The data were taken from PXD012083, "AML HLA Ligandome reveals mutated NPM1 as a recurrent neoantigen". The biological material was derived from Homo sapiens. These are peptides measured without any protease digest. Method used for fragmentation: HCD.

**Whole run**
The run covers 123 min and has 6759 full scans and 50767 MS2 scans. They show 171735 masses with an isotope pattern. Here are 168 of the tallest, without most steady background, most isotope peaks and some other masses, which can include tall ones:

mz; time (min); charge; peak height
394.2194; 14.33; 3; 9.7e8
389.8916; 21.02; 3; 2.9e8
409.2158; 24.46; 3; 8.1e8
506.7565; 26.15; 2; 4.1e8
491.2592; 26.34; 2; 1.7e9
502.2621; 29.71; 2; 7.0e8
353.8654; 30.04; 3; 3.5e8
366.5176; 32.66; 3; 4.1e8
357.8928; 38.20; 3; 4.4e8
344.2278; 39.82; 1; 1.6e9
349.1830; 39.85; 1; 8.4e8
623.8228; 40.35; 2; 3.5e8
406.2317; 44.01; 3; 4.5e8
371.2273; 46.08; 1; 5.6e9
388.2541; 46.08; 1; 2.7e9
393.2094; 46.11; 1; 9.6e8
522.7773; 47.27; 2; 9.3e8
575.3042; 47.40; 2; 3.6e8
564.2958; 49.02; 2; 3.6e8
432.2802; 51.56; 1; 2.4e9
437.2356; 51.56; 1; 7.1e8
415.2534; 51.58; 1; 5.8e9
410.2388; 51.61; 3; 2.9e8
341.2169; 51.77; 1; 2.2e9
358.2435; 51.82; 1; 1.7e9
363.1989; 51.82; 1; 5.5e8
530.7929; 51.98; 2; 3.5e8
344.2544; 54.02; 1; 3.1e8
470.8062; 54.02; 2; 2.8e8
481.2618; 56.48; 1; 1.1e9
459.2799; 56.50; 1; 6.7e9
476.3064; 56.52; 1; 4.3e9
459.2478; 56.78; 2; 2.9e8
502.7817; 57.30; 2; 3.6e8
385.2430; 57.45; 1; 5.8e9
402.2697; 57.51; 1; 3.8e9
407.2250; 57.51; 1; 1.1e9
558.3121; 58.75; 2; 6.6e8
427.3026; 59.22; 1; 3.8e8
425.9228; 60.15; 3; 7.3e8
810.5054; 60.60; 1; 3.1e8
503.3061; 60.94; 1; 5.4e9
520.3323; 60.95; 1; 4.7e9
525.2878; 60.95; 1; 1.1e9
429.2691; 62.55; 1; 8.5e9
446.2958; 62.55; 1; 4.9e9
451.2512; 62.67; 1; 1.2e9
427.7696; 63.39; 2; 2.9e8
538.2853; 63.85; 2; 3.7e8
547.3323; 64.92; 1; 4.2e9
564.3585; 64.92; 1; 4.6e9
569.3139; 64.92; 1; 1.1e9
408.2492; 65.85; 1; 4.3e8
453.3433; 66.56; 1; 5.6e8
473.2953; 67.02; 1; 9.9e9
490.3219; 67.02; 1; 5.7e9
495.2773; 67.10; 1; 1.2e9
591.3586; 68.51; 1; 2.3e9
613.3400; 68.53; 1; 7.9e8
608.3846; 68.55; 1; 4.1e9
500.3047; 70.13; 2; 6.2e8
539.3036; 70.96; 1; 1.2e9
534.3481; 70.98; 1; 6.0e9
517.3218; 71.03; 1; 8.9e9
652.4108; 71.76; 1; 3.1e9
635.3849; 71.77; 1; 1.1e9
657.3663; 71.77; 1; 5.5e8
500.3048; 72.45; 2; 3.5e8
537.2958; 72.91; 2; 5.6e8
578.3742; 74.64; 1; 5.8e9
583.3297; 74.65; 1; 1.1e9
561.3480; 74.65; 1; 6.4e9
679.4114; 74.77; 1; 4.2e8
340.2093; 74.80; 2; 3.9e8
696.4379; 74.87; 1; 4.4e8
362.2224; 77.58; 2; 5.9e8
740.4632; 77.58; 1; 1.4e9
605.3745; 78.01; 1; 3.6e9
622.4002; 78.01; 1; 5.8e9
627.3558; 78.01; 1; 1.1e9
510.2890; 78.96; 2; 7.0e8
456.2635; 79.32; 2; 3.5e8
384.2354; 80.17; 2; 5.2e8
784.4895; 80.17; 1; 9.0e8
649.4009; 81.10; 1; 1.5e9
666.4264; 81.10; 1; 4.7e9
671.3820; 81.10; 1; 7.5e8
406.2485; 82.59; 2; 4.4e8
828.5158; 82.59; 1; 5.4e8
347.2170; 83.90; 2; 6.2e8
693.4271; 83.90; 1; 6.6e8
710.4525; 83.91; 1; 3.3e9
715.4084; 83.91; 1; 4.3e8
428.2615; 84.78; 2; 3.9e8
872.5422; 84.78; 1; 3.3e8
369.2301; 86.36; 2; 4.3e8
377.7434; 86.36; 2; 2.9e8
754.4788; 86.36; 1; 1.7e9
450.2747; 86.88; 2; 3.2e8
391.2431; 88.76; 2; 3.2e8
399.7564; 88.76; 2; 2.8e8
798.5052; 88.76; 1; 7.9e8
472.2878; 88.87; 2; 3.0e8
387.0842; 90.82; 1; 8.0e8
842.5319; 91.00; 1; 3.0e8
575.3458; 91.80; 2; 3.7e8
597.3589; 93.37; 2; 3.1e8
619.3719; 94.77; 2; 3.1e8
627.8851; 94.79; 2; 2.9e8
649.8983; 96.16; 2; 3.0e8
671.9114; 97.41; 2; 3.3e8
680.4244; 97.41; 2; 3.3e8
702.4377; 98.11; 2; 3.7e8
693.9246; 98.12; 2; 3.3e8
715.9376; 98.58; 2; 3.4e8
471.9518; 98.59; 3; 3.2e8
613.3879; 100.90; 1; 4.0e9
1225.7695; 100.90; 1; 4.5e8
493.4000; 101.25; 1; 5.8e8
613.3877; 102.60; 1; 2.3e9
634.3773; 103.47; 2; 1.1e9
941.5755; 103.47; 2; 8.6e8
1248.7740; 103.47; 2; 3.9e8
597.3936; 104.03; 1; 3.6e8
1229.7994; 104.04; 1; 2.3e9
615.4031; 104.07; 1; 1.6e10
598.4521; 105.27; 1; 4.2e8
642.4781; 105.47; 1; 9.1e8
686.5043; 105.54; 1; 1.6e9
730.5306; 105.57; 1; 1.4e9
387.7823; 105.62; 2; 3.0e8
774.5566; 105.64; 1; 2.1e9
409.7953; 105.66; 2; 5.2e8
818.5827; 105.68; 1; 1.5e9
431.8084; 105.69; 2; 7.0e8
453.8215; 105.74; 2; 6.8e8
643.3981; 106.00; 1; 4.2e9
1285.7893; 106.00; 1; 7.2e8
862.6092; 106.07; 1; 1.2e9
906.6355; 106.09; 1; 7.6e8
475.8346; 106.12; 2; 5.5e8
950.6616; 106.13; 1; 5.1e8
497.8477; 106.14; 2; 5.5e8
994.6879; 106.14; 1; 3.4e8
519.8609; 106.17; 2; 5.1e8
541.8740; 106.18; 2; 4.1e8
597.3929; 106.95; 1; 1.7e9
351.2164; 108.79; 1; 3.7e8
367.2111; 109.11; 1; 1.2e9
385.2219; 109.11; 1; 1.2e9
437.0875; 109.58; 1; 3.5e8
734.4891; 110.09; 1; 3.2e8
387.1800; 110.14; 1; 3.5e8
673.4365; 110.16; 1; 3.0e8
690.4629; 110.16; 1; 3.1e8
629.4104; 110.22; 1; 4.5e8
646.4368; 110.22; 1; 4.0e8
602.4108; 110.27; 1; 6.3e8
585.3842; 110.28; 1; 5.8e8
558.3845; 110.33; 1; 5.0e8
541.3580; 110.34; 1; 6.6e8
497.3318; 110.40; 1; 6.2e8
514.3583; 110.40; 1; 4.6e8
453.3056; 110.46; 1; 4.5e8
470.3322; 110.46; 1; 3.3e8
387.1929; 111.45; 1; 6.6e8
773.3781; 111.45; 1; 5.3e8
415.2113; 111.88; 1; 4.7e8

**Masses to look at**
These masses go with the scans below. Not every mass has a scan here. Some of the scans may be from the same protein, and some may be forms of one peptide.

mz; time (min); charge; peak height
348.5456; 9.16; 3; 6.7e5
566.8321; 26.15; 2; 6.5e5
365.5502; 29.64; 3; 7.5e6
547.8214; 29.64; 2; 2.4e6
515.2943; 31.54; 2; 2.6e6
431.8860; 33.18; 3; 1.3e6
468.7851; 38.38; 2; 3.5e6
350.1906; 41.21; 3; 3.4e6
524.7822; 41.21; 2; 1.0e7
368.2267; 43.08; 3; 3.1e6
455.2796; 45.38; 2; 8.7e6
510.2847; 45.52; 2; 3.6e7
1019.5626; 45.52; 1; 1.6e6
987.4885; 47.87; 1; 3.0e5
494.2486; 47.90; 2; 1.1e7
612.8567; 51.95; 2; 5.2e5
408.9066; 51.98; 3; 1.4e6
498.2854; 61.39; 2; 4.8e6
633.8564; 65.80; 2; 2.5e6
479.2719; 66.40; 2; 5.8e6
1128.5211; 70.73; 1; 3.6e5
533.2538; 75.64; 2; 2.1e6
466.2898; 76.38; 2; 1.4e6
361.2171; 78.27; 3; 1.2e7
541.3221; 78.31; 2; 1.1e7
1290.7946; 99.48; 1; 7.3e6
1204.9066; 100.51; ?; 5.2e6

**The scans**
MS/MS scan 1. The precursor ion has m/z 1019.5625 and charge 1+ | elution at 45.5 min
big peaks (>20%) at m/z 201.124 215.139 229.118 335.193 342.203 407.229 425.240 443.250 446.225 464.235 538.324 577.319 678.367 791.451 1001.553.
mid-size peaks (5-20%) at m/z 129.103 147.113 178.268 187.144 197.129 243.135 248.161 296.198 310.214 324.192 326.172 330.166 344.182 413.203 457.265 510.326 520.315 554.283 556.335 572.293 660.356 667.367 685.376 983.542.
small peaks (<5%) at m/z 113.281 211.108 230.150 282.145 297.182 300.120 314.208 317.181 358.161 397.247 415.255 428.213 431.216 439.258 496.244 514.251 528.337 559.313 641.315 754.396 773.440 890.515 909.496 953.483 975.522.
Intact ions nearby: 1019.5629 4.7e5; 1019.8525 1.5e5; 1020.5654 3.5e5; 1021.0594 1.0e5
Marked peaks: {"147.113": "y1 +K", "248.161": "y2 +T", "335.193": "y3 +S", "464.235": "y4 +E", "577.319": "y5 +I", "678.367": "y6 +T", "791.451": "y7 +I", "890.515": "y8 +V", "229.118": "b2 +EV", "342.203": "b3 +I", "443.250": "b4 +T", "556.335": "b5 +I", "685.376": "b6 +E", "129.103": "y1-H2O", "230.150": "y2-H2O", "317.181": "y3-H2O", "446.225": "y4-H2O", "559.313": "y5-H2O", "660.356": "y6-H2O", "773.440": "y7-H2O", "425.240": "b4-H2O", "538.324": "b5-H2O", "667.367": "b6-H2O", "754.396": "b7-H2O", "201.124": "a2", "314.208": "a3", "415.255": "a4", "528.337": "a5", "1001.553": "p-H2O", "187.144": "IT-CO internal", "197.129": "IT-H2O internal", "215.139": "IT internal", "243.135": "IE internal", "326.172": "TIE-H2O internal", "330.166": "IES internal", "344.182": "TIE internal", "431.216": "TIES internal", "457.265": "ITIE internal"}
What it could be:
* EVITIESTK - firm
Source protein: Gamma-parvin (PARVG, Q9HBI0)

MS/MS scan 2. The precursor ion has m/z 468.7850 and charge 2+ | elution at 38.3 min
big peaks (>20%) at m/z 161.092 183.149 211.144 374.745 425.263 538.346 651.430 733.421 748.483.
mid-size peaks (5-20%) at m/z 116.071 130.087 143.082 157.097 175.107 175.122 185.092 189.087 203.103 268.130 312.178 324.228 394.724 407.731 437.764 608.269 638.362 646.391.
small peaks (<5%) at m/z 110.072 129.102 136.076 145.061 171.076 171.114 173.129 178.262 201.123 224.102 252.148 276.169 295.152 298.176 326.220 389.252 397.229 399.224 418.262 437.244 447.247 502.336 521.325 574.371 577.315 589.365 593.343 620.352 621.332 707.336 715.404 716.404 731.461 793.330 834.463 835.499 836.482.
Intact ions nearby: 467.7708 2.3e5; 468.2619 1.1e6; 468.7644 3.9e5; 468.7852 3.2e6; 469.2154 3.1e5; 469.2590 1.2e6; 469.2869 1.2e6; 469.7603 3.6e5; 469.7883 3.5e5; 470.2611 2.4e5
Marked peaks: {"312.178": "y2 +HR", "425.263": "y3 +I", "538.346": "y4 +I", "651.430": "y5 +I", "326.220": "y5++", "748.483": "y6 +P", "374.745": "y6++", "418.262": "y7++ +S", "189.087": "b2 +TS", "399.224": "b4 +PI", "295.152": "y2-NH3", "521.325": "y4-NH3", "731.461": "y6-NH3", "171.076": "b2-H2O", "268.130": "b3-H2O", "161.092": "a2", "157.097": "SP-CO internal", "183.149": "PI-CO internal", "185.092": "SP internal", "211.144": "PI internal", "298.176": "SPI internal", "324.228": "PII internal", "574.371": "PIIIH internal", "110.072": "H immonium"}
What it could be:
* TSPIIIHR - firm
Source protein: Origin recognition complex subunit 3 (ORC3, Q9UBD5)

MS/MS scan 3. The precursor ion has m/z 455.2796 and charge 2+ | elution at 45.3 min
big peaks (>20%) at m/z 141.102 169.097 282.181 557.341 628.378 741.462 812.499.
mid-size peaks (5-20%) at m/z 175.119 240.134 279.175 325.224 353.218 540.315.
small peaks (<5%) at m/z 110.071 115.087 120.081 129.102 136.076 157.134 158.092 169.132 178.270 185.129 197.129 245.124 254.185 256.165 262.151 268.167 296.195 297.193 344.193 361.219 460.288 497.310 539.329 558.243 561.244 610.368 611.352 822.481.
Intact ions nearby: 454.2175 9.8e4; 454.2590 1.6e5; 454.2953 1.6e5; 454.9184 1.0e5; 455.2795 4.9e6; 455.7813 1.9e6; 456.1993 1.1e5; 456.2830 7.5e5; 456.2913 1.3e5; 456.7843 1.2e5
Marked peaks: {"175.119": "y1 +R", "262.151": "y2 +S", "361.219": "y3 +V", "460.288": "y4 +V", "557.341": "y5 +P", "279.175": "y5++", "628.378": "y6 +A", "741.462": "y7 +L", "812.499": "y8 +A", "169.097": "b2 +PA", "282.181": "b3 +L", "353.218": "b4 +A", "158.092": "y1-NH3", "245.124": "y2-NH3", "344.193": "y3-NH3", "539.329": "y5-H2O", "540.315": "y5-NH3", "610.368": "y6-H2O", "611.352": "y6-NH3", "141.102": "a2", "254.185": "a3", "325.224": "a4", "157.134": "AL-CO internal", "169.132": "PV-CO internal", "185.129": "AL internal", "197.129": "PV internal", "256.165": "ALA internal", "268.167": "APV internal", "296.195": "PVV internal"}
What it could be:
* PALAPVVSR - firm
Source protein: AH receptor-interacting protein (AIP, O00170)

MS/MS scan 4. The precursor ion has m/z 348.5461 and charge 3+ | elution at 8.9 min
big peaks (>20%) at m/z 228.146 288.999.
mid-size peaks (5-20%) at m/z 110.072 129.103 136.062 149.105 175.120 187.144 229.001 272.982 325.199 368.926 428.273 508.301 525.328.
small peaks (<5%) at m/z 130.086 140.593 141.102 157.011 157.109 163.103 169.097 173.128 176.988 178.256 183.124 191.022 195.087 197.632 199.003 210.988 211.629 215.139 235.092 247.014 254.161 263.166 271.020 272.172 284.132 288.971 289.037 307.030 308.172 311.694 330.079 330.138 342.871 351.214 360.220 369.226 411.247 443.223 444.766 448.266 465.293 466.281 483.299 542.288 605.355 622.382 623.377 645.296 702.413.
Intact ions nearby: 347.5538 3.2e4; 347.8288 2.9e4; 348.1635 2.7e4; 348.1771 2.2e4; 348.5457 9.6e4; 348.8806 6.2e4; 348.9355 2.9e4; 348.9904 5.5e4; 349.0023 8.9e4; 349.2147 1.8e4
Marked peaks: {"272.172": "y2 +RP", "369.226": "y3 +P", "466.281": "y4 +P", "622.382": "y5 +R", "311.694": "y5++", "360.220": "y6++ +P", "228.146": "b2 +RA", "325.199": "b3 +P", "163.103": "b3++", "211.629": "b4++ +P", "254.161": "y2-H2O", "351.214": "y3-H2O", "448.266": "y4-H2O", "605.355": "y5-NH3", "702.413": "y6-NH3", "308.172": "b3-NH3", "342.871": "p-NH3+++"}
What it could be:
* RAPPRPPRP - good
Source protein: N-acetyl-beta-glucosaminyl-glycoprotein 4-beta-N-acetylgalactosaminyltransferase 1 (B4GALNT4, Q76KP1)

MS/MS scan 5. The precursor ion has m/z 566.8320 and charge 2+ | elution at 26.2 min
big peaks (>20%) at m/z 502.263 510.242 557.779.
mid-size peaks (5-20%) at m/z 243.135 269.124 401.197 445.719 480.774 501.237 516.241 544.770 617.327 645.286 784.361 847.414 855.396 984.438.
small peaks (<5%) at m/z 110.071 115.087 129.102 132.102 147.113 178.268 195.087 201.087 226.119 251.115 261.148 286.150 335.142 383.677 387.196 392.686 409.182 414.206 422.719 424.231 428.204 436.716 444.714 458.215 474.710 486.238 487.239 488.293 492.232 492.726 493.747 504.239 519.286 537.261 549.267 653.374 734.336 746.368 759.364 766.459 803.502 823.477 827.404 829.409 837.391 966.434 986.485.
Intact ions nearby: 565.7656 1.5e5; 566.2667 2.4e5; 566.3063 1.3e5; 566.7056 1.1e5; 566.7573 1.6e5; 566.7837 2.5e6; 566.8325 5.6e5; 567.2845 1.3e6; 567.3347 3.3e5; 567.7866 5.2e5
Marked peaks: none
What it could be: not identified
Several fragments fit a peptide of similar m/z: ERTEERAEL (2+, m/z 566.78): y1 132.102, b2 286.150, b3 387.196, b4 516.241, y5 617.327, b5 645.286, y6 746.368, y7 847.414

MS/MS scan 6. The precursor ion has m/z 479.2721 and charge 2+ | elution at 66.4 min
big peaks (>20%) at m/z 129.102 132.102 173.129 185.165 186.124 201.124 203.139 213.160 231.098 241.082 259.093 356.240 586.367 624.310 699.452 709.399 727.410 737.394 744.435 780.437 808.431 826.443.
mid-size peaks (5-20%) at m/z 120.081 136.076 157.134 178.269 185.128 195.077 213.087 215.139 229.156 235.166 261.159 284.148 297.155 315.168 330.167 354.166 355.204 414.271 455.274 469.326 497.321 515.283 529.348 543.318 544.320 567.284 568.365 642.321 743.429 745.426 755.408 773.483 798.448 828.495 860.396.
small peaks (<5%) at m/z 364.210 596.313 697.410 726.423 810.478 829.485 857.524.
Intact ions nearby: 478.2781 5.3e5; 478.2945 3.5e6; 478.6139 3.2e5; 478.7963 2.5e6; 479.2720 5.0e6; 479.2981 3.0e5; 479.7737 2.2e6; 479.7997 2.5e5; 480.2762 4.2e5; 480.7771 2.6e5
Marked peaks: {"132.102": "y1 +L", "203.139": "y2 +A", "529.348": "y5 +RGI", "586.367": "y6 +G", "699.452": "y7 +L", "828.495": "y8 +E", "259.093": "b2 +EE", "642.321": "b6", "755.408": "b7 +I", "826.443": "b8 +A", "185.128": "y2-H2O", "810.478": "y8-H2O", "241.082": "b2-H2O", "354.166": "b3-H2O", "567.284": "b5-H2O", "284.148": "b5-H2O++", "624.310": "b6-H2O", "737.394": "b7-H2O", "808.431": "b8-H2O", "231.098": "a2", "727.410": "a7", "798.448": "a8"}
What it could be:
* EELGRGIAL - firm
Source protein: Mitochondrial potassium channel ATP-binding subunit (ABCB8, Q9NUT2)

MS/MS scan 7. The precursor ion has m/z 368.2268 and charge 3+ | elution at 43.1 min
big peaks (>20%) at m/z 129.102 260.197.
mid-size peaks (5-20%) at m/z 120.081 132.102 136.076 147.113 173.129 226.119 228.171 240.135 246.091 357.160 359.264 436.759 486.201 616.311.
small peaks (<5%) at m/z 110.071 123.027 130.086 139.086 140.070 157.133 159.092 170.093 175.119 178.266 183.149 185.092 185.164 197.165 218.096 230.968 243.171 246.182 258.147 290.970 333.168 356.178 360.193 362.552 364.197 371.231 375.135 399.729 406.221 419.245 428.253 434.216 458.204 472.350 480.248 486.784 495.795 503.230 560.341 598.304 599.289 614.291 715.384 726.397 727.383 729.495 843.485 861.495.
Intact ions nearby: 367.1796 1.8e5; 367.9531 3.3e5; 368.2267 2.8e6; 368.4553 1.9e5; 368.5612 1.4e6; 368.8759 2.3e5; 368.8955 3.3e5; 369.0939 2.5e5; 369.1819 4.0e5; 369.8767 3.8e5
Marked peaks: {"132.102": "y1 +L", "260.197": "y2 +K", "359.264": "y3 +V", "472.350": "y4 +L", "729.495": "y6 +EK", "503.230": "b4", "843.485": "b7 +KLV", "243.171": "y2-NH3", "226.119": "b2-NH3", "356.178": "b3-H2O", "357.160": "b3-NH3", "486.201": "b4-NH3", "726.397": "b6-H2O", "727.383": "b6-NH3", "364.197": "b6-NH3++", "362.552": "p-NH3+++", "371.231": "EKL internal", "375.135": "NME internal"}
What it could be:
* KNMEKLVKL - firm
Source protein: Fanconi anemia group I protein (FANCI, Q9NVI1)

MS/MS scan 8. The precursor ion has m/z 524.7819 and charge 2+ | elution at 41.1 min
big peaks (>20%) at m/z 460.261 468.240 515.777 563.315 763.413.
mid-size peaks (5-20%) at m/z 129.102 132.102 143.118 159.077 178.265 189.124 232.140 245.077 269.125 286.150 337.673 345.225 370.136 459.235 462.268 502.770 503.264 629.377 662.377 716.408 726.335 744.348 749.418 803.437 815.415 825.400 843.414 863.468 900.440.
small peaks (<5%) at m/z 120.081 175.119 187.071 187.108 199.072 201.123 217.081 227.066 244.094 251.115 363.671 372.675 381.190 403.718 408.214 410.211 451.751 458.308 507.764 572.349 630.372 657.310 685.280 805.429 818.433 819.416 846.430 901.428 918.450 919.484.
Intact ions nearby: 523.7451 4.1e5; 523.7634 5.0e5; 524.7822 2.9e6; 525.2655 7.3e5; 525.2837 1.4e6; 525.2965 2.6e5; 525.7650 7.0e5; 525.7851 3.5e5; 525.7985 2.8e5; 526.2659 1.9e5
Marked peaks: {"132.102": "y1 +L", "189.124": "y2 +G", "763.413": "y7", "460.261": "y8++ +R", "286.150": "b2 +ER", "337.673": "b5++ +TMR", "381.190": "b6++ +S", "459.235": "b8++ +VG", "451.751": "y8-NH3++", "269.125": "b2-NH3", "657.310": "b5-NH3", "744.348": "b6-NH3", "372.675": "b6-NH3++", "843.414": "b7-NH3", "900.440": "b8-NH3", "515.777": "p-H2O++"}
What it could be:
* ERTMRSVGL - firm
Source protein: GPI-anchor transamidase component GPAA1 (GPAA1, O43292)
Looks chimeric with: EDSSGNLLGR (2+, m/z 524.26): y1 175.119, y2 232.140, b2 245.077, y3 345.225, y4 458.308, y5 572.349, y6 629.377, y7 716.408, y8 803.437

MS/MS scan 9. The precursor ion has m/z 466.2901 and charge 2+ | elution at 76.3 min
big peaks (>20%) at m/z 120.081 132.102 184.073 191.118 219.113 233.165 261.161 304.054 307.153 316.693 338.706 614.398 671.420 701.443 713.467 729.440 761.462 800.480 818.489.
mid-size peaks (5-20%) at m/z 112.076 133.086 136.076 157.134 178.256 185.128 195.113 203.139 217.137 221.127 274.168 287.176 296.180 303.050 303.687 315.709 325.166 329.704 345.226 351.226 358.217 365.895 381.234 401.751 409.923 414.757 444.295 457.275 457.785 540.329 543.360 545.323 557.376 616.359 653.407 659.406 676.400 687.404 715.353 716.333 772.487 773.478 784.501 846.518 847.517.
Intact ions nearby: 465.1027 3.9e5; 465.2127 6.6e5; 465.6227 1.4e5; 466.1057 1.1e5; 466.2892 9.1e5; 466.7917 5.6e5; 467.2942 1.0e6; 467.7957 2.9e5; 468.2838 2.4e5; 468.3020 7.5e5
Marked peaks: {"132.102": "y1 +L", "203.139": "y2 +A", "543.360": "y5 +RLA", "671.420": "y6 +Q", "818.489": "y7 +F", "261.161": "b2 +LF", "545.323": "b4 +QR", "329.704": "b5++ +L", "729.440": "b6 +A", "800.480": "b7 +A", "185.128": "y2-H2O", "233.165": "a2", "701.443": "a6", "772.487": "a7", "457.785": "p-NH3++", "120.081": "F immonium"}
What it could be:
* LFQRLAAL - firm
Source protein: Gamma-parvin (PARVG, Q9HBI0)

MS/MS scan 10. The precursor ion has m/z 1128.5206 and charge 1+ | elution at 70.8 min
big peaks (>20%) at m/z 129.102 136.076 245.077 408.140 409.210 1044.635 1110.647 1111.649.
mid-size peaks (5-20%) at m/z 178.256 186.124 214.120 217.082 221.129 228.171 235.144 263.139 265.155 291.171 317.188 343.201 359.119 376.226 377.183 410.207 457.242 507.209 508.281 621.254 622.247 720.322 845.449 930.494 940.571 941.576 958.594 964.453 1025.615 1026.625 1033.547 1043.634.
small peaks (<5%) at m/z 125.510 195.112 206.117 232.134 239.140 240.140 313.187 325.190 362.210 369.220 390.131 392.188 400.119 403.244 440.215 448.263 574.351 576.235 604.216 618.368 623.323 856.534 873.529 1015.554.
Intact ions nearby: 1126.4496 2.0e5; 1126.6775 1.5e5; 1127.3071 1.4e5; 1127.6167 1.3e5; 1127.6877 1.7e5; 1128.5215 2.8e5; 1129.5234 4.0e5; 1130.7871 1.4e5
Marked peaks: {"409.210": "y3 +KDF", "508.281": "y4 +V", "245.077": "b2 +DE", "408.140": "b3 +Y", "507.209": "b4 +V", "621.254": "b5 +N", "720.322": "b6 +V", "217.082": "a2", "313.187": "VNV internal", "343.201": "VKD internal", "377.183": "YVN internal", "457.242": "NVKD internal", "136.076": "Y immonium"}
What it could be:
* DEYVNVKDF - firm
Source protein: Programmed cell death 6-interacting protein (PDCD6IP, Q8WUM4)

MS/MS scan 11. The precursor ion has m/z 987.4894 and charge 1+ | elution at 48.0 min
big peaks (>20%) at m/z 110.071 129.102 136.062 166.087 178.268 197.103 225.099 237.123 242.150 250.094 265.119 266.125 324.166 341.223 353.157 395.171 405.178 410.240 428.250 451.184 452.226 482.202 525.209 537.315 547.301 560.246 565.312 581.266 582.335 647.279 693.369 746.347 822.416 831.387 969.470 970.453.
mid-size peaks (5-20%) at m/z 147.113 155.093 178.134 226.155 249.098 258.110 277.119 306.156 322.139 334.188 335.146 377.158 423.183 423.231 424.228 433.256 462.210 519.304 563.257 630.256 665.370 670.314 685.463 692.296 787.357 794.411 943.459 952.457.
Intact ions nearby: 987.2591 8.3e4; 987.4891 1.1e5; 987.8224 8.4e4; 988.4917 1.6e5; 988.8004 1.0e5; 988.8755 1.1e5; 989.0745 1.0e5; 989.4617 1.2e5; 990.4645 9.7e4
Marked peaks: {"166.087": "y1 +F", "423.183": "y3 +QE", "560.246": "y4 +H", "647.279": "y5 +S", "746.347": "y6 +V", "242.150": "b2 +IQ", "341.223": "b3 +V", "428.250": "b4 +S", "565.312": "b5 +H", "693.369": "b6 +Q", "822.416": "b7 +E", "277.119": "y2-H2O", "405.178": "y3-H2O", "630.256": "y5-NH3", "410.240": "b4-H2O", "547.301": "b5-H2O", "537.315": "a5", "665.370": "a6", "794.411": "a7", "969.470": "p-H2O", "970.453": "p-NH3", "197.103": "SH-CO internal", "225.099": "SH internal", "258.110": "QE internal", "266.125": "HQ internal", "306.156": "VSH-H2O internal", "324.166": "VSH internal", "335.146": "SHQ-H2O internal", "353.157": "SHQ internal", "377.158": "HQE-H2O internal", "395.171": "HQE internal", "452.226": "QVSH internal", "482.202": "SHQE internal", "110.071": "H immonium"}
What it could be:
* IQVSHQEF - firm
Source protein: Programmed cell death 6-interacting protein (PDCD6IP, Q8WUM4)

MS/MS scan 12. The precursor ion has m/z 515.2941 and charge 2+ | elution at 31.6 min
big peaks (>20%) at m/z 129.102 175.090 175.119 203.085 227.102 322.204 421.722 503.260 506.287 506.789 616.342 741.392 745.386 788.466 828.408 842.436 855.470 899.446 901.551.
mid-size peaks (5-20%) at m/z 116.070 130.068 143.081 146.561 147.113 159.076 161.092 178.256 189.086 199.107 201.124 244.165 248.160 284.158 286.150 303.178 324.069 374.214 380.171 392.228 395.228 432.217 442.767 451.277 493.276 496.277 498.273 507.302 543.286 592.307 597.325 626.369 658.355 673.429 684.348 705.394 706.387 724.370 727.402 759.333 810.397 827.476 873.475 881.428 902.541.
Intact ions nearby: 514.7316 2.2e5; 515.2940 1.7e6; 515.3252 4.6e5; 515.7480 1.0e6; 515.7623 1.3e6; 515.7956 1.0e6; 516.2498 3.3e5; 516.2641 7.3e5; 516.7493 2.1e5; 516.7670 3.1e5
Marked peaks: {"175.119": "y1 +R", "303.178": "y2 +Q", "374.214": "y3 +A", "616.342": "y5 +EL", "745.386": "y6 +E", "543.286": "b4", "727.402": "b6 +LA", "855.470": "b7 +Q", "286.150": "y2-NH3", "827.476": "a7", "506.287": "p-H2O++", "506.789": "p-H2O++ M+1"}
What it could be:
* KREELAQR - firm
Source protein: Ensconsin (MAP7, Q14244)

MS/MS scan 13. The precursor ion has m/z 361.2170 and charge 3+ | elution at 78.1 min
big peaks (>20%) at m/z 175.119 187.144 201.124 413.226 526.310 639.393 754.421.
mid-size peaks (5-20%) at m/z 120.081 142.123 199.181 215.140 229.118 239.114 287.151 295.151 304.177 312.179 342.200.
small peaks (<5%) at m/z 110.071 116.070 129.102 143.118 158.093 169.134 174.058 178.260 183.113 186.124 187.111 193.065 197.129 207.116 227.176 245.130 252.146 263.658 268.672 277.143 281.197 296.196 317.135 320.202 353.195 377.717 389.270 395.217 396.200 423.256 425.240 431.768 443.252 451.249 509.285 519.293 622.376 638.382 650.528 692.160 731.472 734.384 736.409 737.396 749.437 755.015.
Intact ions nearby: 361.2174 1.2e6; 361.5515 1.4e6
Marked peaks: {"175.119": "y1 +R", "312.179": "y2 +H", "413.226": "y3 +T", "207.116": "y3++", "526.310": "y4 +I", "263.658": "y4++", "639.393": "y5 +I", "320.202": "y5++", "754.421": "y6 +D", "377.717": "y6++", "252.146": "y6+++", "215.140": "b2 +TI", "443.252": "b4 +ID", "158.093": "y1-NH3", "295.151": "y2-NH3", "395.217": "y3-H2O", "396.200": "y3-NH3", "509.285": "y4-NH3", "622.376": "y5-NH3", "736.409": "y6-H2O", "737.396": "y6-NH3", "197.129": "b2-H2O", "425.240": "b4-H2O", "187.144": "a2", "199.181": "II-CO internal", "201.124": "ID-CO internal", "227.176": "II internal", "229.118": "ID internal", "239.114": "TH internal", "342.200": "IID internal", "110.071": "H immonium"}
What it could be:
* TIIDIITHR - firm
Source protein: Annexin A6 (ANXA6, P08133)

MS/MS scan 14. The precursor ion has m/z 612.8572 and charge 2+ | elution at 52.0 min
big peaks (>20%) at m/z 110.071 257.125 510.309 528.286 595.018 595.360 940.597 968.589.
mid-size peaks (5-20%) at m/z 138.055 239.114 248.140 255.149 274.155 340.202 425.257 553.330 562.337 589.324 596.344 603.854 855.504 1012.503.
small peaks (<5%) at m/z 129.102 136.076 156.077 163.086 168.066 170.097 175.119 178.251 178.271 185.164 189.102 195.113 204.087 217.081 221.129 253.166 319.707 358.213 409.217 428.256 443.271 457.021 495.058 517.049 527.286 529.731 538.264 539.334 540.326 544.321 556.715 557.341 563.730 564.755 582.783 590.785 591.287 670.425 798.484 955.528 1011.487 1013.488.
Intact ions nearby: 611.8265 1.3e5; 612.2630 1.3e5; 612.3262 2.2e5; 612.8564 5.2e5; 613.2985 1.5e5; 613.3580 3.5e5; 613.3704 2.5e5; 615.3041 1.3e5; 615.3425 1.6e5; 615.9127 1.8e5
Marked peaks: {"257.125": "y2 +HT", "955.528": "y9", "557.341": "b5", "670.425": "b6 +I", "798.484": "b7 +Q", "855.504": "b8 +G", "428.256": "b8++", "968.589": "b9 +I", "553.330": "b10++ +H", "239.114": "y2-H2O", "409.217": "y4-H2O", "538.264": "y5-NH3", "253.166": "b2-NH3", "539.334": "b5-H2O", "544.321": "b10-H2O++", "940.597": "a9", "603.854": "p-H2O++", "110.071": "H immonium"}
What it could be:
* LRTSVIQGIHT - firm
Source protein: Complex III assembly factor LYRM7 (LYRM7, Q5U5X0)

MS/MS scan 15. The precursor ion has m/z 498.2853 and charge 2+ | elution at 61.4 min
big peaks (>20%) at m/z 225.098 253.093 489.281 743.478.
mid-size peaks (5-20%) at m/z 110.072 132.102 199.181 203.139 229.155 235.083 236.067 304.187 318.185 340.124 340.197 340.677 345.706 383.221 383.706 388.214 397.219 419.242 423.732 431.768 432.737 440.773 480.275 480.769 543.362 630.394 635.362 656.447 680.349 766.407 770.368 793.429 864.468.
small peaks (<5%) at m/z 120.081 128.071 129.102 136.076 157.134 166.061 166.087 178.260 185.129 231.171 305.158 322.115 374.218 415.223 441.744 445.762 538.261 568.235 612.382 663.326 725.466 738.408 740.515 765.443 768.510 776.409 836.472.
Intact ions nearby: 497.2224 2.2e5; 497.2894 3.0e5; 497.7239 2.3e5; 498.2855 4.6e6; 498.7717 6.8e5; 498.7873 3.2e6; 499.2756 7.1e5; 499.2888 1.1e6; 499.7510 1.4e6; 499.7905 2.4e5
Marked peaks: {"132.102": "y1 +L", "203.139": "y2 +A", "543.362": "y5 +RAL", "656.447": "y6 +I", "743.478": "y7 +S", "440.773": "y8++ +H", "253.093": "b2 +DH", "340.124": "b3 +S", "305.158": "b5++ +IR", "680.349": "b6 +A", "340.677": "b6++", "793.429": "b7 +L", "397.219": "b7++", "864.468": "b8 +A", "432.737": "b8++", "185.129": "y2-H2O", "725.466": "y7-H2O", "431.768": "y8-H2O++", "235.083": "b2-H2O", "322.115": "b3-H2O", "663.326": "b6-NH3", "776.409": "b7-NH3", "388.214": "b7-H2O++", "423.732": "b8-H2O++", "225.098": "a2", "836.472": "a8", "489.281": "p-H2O++", "110.072": "H immonium"}
What it could be:
* DHSIRALAL - firm
Source protein: CLIP-associating protein 1 (CLASP1, Q7Z460)

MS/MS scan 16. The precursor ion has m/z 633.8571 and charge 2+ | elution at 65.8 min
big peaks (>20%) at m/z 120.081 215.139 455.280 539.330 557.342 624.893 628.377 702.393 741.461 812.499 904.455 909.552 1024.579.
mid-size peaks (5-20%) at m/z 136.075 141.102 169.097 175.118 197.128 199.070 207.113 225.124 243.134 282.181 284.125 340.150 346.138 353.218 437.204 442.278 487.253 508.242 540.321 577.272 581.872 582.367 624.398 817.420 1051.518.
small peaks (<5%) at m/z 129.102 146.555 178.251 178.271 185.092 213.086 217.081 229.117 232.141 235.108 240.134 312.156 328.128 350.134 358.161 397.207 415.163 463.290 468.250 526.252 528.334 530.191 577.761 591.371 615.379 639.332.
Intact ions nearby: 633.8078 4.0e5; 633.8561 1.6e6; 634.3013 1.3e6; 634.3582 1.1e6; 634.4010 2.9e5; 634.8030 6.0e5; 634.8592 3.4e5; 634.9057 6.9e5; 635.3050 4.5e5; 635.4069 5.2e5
Relative to scan 3, this peptide measures about 357.15 Da heavier. The peaks in common include scan 3's y1, y5, y6, y7 and y8. Moved by the same mass: that scan's b2 to 526.252 (b5 here), b3 to 639.332 (b6 here).
Marked peaks: {"175.118": "y1 +R", "557.342": "y5", "628.377": "y6 +A", "741.461": "y7 +L", "812.499": "y8 +A", "909.552": "y9 +P", "455.280": "y9++", "1024.579": "y10 +D", "243.134": "b2 +EL", "358.161": "b3 +D", "526.252": "b5 +PA", "639.332": "b6 +L", "442.278": "y4-H2O", "539.330": "y5-H2O", "225.124": "b2-H2O", "340.150": "b3-H2O", "437.204": "b4-H2O", "508.242": "b5-H2O", "215.139": "a2", "141.102": "PA-CO internal", "169.097": "PA internal", "185.092": "DP-CO internal", "197.128": "PV internal", "213.086": "DP internal", "229.117": "LD internal", "282.181": "PAL internal", "284.125": "DPA internal", "353.218": "PALA internal", "397.207": "LDPA internal"}
What it could be:
* ELDPALAPVVSR - firm
Source protein: AH receptor-interacting protein (AIP, O00170)
Looks chimeric with: ESFSDYPPLGR (2+, m/z 634.30): b2 217.081, y2 232.141, y6 702.393, y7 817.420, y8 904.455, y9 1051.518

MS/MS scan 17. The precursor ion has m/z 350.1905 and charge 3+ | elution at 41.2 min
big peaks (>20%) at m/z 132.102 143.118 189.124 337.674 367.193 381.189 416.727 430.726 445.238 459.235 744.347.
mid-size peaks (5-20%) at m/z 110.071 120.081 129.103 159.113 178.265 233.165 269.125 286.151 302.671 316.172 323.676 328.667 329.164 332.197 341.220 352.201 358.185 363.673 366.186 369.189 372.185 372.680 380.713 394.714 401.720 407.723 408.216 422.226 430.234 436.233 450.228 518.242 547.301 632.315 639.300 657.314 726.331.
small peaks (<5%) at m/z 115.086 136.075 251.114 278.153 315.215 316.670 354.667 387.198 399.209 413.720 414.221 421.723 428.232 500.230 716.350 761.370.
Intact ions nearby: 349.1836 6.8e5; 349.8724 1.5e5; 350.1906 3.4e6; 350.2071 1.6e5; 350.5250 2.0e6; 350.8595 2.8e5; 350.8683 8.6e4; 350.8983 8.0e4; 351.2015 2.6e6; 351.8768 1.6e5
The same neutral mass as scan 8, at another charge and at about the same time. Recurring here: that scan's b2, b5++, b6++, b8++, y1 and y2.
Marked peaks: {"132.102": "y1 +L", "189.124": "y2 +G", "286.151": "b2 +ER", "387.198": "b3 +T", "518.242": "b4 +M", "337.674": "b5++ +R", "761.370": "b6 +S", "381.189": "b6++", "430.726": "b7++ +V", "459.235": "b8++ +G", "269.125": "b2-NH3", "369.189": "b3-H2O", "500.230": "b4-H2O", "251.114": "b4-NH3++", "657.314": "b5-NH3", "328.667": "b5-H2O++", "329.164": "b5-NH3++", "744.347": "b6-NH3", "372.185": "b6-H2O++", "372.680": "b6-NH3++", "421.723": "b7-H2O++", "450.228": "b8-H2O++"}
What it could be:
* ERTMRSVGL - firm
Source protein: GPI-anchor transamidase component GPAA1 (GPAA1, O43292)

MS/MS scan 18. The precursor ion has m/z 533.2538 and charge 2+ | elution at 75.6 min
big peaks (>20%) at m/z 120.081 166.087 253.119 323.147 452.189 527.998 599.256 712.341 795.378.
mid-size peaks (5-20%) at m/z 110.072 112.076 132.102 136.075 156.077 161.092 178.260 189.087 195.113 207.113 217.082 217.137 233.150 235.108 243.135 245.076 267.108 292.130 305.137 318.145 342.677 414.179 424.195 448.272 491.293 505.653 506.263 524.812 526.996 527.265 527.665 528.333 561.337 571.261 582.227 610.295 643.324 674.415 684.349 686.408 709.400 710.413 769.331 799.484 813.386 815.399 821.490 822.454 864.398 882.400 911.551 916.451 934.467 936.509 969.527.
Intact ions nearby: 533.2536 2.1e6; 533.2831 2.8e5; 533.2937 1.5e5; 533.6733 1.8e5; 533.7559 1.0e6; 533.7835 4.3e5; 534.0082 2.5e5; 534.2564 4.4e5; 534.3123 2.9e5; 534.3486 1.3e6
Marked peaks: {"166.087": "y1 +F", "253.119": "y2 +S", "323.147": "b3 +NAH", "452.189": "b4 +E", "599.256": "b5 +F", "712.341": "b6 +I", "813.386": "b7 +T", "235.108": "y2-H2O", "305.137": "b3-H2O", "582.227": "b5-NH3", "795.378": "b7-H2O", "424.195": "a4", "571.261": "a5", "684.349": "a6", "161.092": "TS-CO internal", "189.087": "TS internal", "267.108": "HE internal", "414.179": "HEF internal", "527.265": "HEFI internal", "110.072": "H immonium", "120.081": "F immonium"}
What it could be:
* NAHEFITSF - firm
Source protein: Mitochondrial potassium channel ATP-binding subunit (ABCB8, Q9NUT2)
Looks chimeric with: EDFLRATTL (2+, m/z 533.28): y1 132.102, y2 233.150, b2 245.076, y5 561.337, y6 674.415, y7 821.490, b8 934.467, y8 936.509

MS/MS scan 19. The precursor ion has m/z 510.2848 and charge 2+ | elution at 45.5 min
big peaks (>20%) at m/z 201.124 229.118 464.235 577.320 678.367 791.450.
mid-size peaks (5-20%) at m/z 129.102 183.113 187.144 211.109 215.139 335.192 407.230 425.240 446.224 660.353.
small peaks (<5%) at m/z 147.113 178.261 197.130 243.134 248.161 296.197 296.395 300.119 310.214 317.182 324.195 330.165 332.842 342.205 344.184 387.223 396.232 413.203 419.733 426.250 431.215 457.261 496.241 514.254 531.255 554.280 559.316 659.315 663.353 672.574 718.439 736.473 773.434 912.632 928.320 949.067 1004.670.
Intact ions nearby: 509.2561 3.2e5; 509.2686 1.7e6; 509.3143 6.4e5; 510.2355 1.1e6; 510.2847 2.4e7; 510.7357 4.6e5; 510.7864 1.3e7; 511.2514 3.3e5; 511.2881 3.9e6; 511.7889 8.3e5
Same neutral mass as scan 1, in a different charge state and at about the same time. Recurring here: that scan's b3, y1, y2, y3, y4, y5, y6 and y7.
Marked peaks: {"147.113": "y1 +K", "248.161": "y2 +T", "335.192": "y3 +S", "464.235": "y4 +E", "577.320": "y5 +I", "678.367": "y6 +T", "791.450": "y7 +I", "396.232": "y7++", "229.118": "b2 +EV", "342.205": "b3 +I", "129.102": "y1-H2O", "317.182": "y3-H2O", "446.224": "y4-H2O", "660.353": "y6-H2O", "773.434": "y7-H2O", "387.223": "y7-H2O++", "211.109": "b2-H2O", "324.195": "b3-H2O", "425.240": "b4-H2O", "201.124": "a2", "187.144": "IT-CO internal", "197.130": "IT-H2O internal", "215.139": "IT internal", "243.134": "IE internal", "330.165": "IES internal", "344.184": "TIE internal", "431.215": "TIES internal"}
What it could be:
* EVITIESTK - firm
Source protein: Gamma-parvin (PARVG, Q9HBI0)

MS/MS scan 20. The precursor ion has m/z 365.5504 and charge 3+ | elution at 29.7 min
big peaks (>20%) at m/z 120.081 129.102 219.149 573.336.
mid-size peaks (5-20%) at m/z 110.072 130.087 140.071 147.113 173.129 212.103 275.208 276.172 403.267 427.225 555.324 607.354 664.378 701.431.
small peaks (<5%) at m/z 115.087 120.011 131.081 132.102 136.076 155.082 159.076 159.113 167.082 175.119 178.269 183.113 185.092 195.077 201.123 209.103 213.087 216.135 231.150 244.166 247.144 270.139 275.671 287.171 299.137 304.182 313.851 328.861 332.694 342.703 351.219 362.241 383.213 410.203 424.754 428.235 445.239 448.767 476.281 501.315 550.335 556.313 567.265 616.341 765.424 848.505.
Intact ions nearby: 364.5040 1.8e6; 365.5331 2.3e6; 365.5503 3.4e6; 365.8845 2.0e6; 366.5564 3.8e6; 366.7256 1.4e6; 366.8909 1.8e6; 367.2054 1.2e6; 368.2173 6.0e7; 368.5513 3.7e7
Marked peaks: {"147.113": "y1 +K", "275.208": "y2 +K", "362.241": "y3 +S", "476.281": "y4 +N", "573.336": "y5 +P", "287.171": "y5++", "701.431": "y6 +K", "351.219": "y6++", "848.505": "y7 +F", "424.754": "y7++", "247.144": "b2 +FV", "129.102": "y1-H2O", "130.087": "y1-NH3", "555.324": "y5-H2O", "556.313": "y5-NH3", "342.703": "y6-NH3++", "219.149": "a2", "212.103": "PN internal", "216.135": "SK internal", "276.172": "FK internal", "299.137": "PNS internal", "120.081": "F immonium"}
What it could be:
* FVFKPNSKK - firm
Source protein: Origin recognition complex subunit 3 (ORC3, Q9UBD5)

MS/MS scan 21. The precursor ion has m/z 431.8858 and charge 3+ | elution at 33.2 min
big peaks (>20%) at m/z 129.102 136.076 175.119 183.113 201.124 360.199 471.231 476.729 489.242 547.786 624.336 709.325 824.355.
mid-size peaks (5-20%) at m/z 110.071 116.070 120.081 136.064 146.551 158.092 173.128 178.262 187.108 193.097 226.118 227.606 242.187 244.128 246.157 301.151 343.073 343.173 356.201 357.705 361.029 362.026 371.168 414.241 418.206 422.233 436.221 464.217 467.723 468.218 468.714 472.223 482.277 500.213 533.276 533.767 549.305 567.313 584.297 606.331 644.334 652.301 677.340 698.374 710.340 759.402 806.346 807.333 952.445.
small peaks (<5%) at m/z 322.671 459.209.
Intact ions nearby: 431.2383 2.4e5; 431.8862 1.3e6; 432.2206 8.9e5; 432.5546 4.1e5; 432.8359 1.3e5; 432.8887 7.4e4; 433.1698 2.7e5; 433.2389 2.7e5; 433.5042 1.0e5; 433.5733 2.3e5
Marked peaks: {"175.119": "y1 +R", "246.157": "y2 +A", "360.199": "y3 +N", "489.242": "y4 +E", "652.301": "y5 +Y", "709.325": "y6 +G", "824.355": "y7 +D", "952.445": "y8 +K", "476.729": "y8++", "533.276": "y9++ +I", "467.723": "b8++", "158.092": "y1-NH3", "343.173": "y3-NH3", "471.231": "y4-H2O", "472.223": "y4-NH3", "806.346": "y7-H2O", "807.333": "y7-NH3", "468.218": "y8-NH3++", "567.313": "b5-H2O", "624.336": "b6-H2O", "459.209": "b8-NH3++", "201.124": "a2", "242.187": "IK internal", "244.128": "KD internal", "301.151": "KDG internal", "464.217": "KDGY internal", "136.076": "Y immonium"}
What it could be:
* EVIKDGYENAR - firm
Source protein: [Pyruvate dehydrogenase (acetyl-transferring)] kinase isozyme 1, mitochondrial (PDK1, Q15118)

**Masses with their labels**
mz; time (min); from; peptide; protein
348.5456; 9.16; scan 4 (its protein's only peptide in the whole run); RAPPRPPRP; B4GALNT4 (rests on one peptide)
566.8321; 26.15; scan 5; unknown; -
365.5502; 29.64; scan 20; FVFKPNSKK; ORC3
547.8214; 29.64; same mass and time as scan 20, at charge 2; FVFKPNSKK; ORC3
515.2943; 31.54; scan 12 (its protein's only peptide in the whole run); KREELAQR; MAP7 (rests on one peptide)
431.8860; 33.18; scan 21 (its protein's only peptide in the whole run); EVIKDGYENAR; PDK1 (rests on one peptide)
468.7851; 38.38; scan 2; TSPIIIHR; ORC3
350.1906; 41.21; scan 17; ERTMRSVGL; GPAA1
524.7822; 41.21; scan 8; ERTMRSVGL; GPAA1
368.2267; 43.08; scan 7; KNMEKLVKL; FANCI
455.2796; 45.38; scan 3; PALAPVVSR; AIP
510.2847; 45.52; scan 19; EVITIESTK; PARVG
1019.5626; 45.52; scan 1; EVITIESTK; PARVG
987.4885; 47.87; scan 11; IQVSHQEF; PDCD6IP
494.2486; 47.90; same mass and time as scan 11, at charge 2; IQVSHQEF; PDCD6IP
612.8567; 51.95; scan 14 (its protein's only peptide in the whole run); LRTSVIQGIHT; LYRM7 (rests on one peptide)
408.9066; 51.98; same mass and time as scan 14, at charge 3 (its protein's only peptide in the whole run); LRTSVIQGIHT; LYRM7 (rests on one peptide)
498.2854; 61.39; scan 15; DHSIRALAL; CLASP1
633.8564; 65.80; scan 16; ELDPALAPVVSR; AIP
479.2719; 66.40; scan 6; EELGRGIAL; ABCB8
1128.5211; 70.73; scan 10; DEYVNVKDF; PDCD6IP
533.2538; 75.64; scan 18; NAHEFITSF; ABCB8
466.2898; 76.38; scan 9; LFQRLAAL; PARVG
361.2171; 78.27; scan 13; TIIDIITHR; ANXA6
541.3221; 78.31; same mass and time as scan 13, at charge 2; TIIDIITHR; ANXA6
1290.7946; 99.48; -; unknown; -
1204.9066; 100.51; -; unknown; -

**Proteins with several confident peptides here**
- Scans 1, 9 and 19: 2 peptides of Gamma-parvin (PARVG, Q9HBI0). These scans cover residues 81-88 and 163-171 of its 331 residues.
- Scans 2 and 20: 2 peptides of Origin recognition complex subunit 3 (ORC3, Q9UBD5). These scans cover residues 11-19 and 254-261 of its 711 residues.
- Scans 3 and 16: 2 peptides of AH receptor-interacting protein (AIP, O00170). These scans cover residues 293-304 of its 330 residues.
- Scans 6 and 18: 2 peptides of Mitochondrial potassium channel ATP-binding subunit (ABCB8, Q9NUT2). These scans cover residues 369-377 and 589-597 of its 735 residues.
- Scans 10 and 11: 2 peptides of Programmed cell death 6-interacting protein (PDCD6IP, Q8WUM4). These scans cover residues 292-300 and 629-636 of its 868 residues.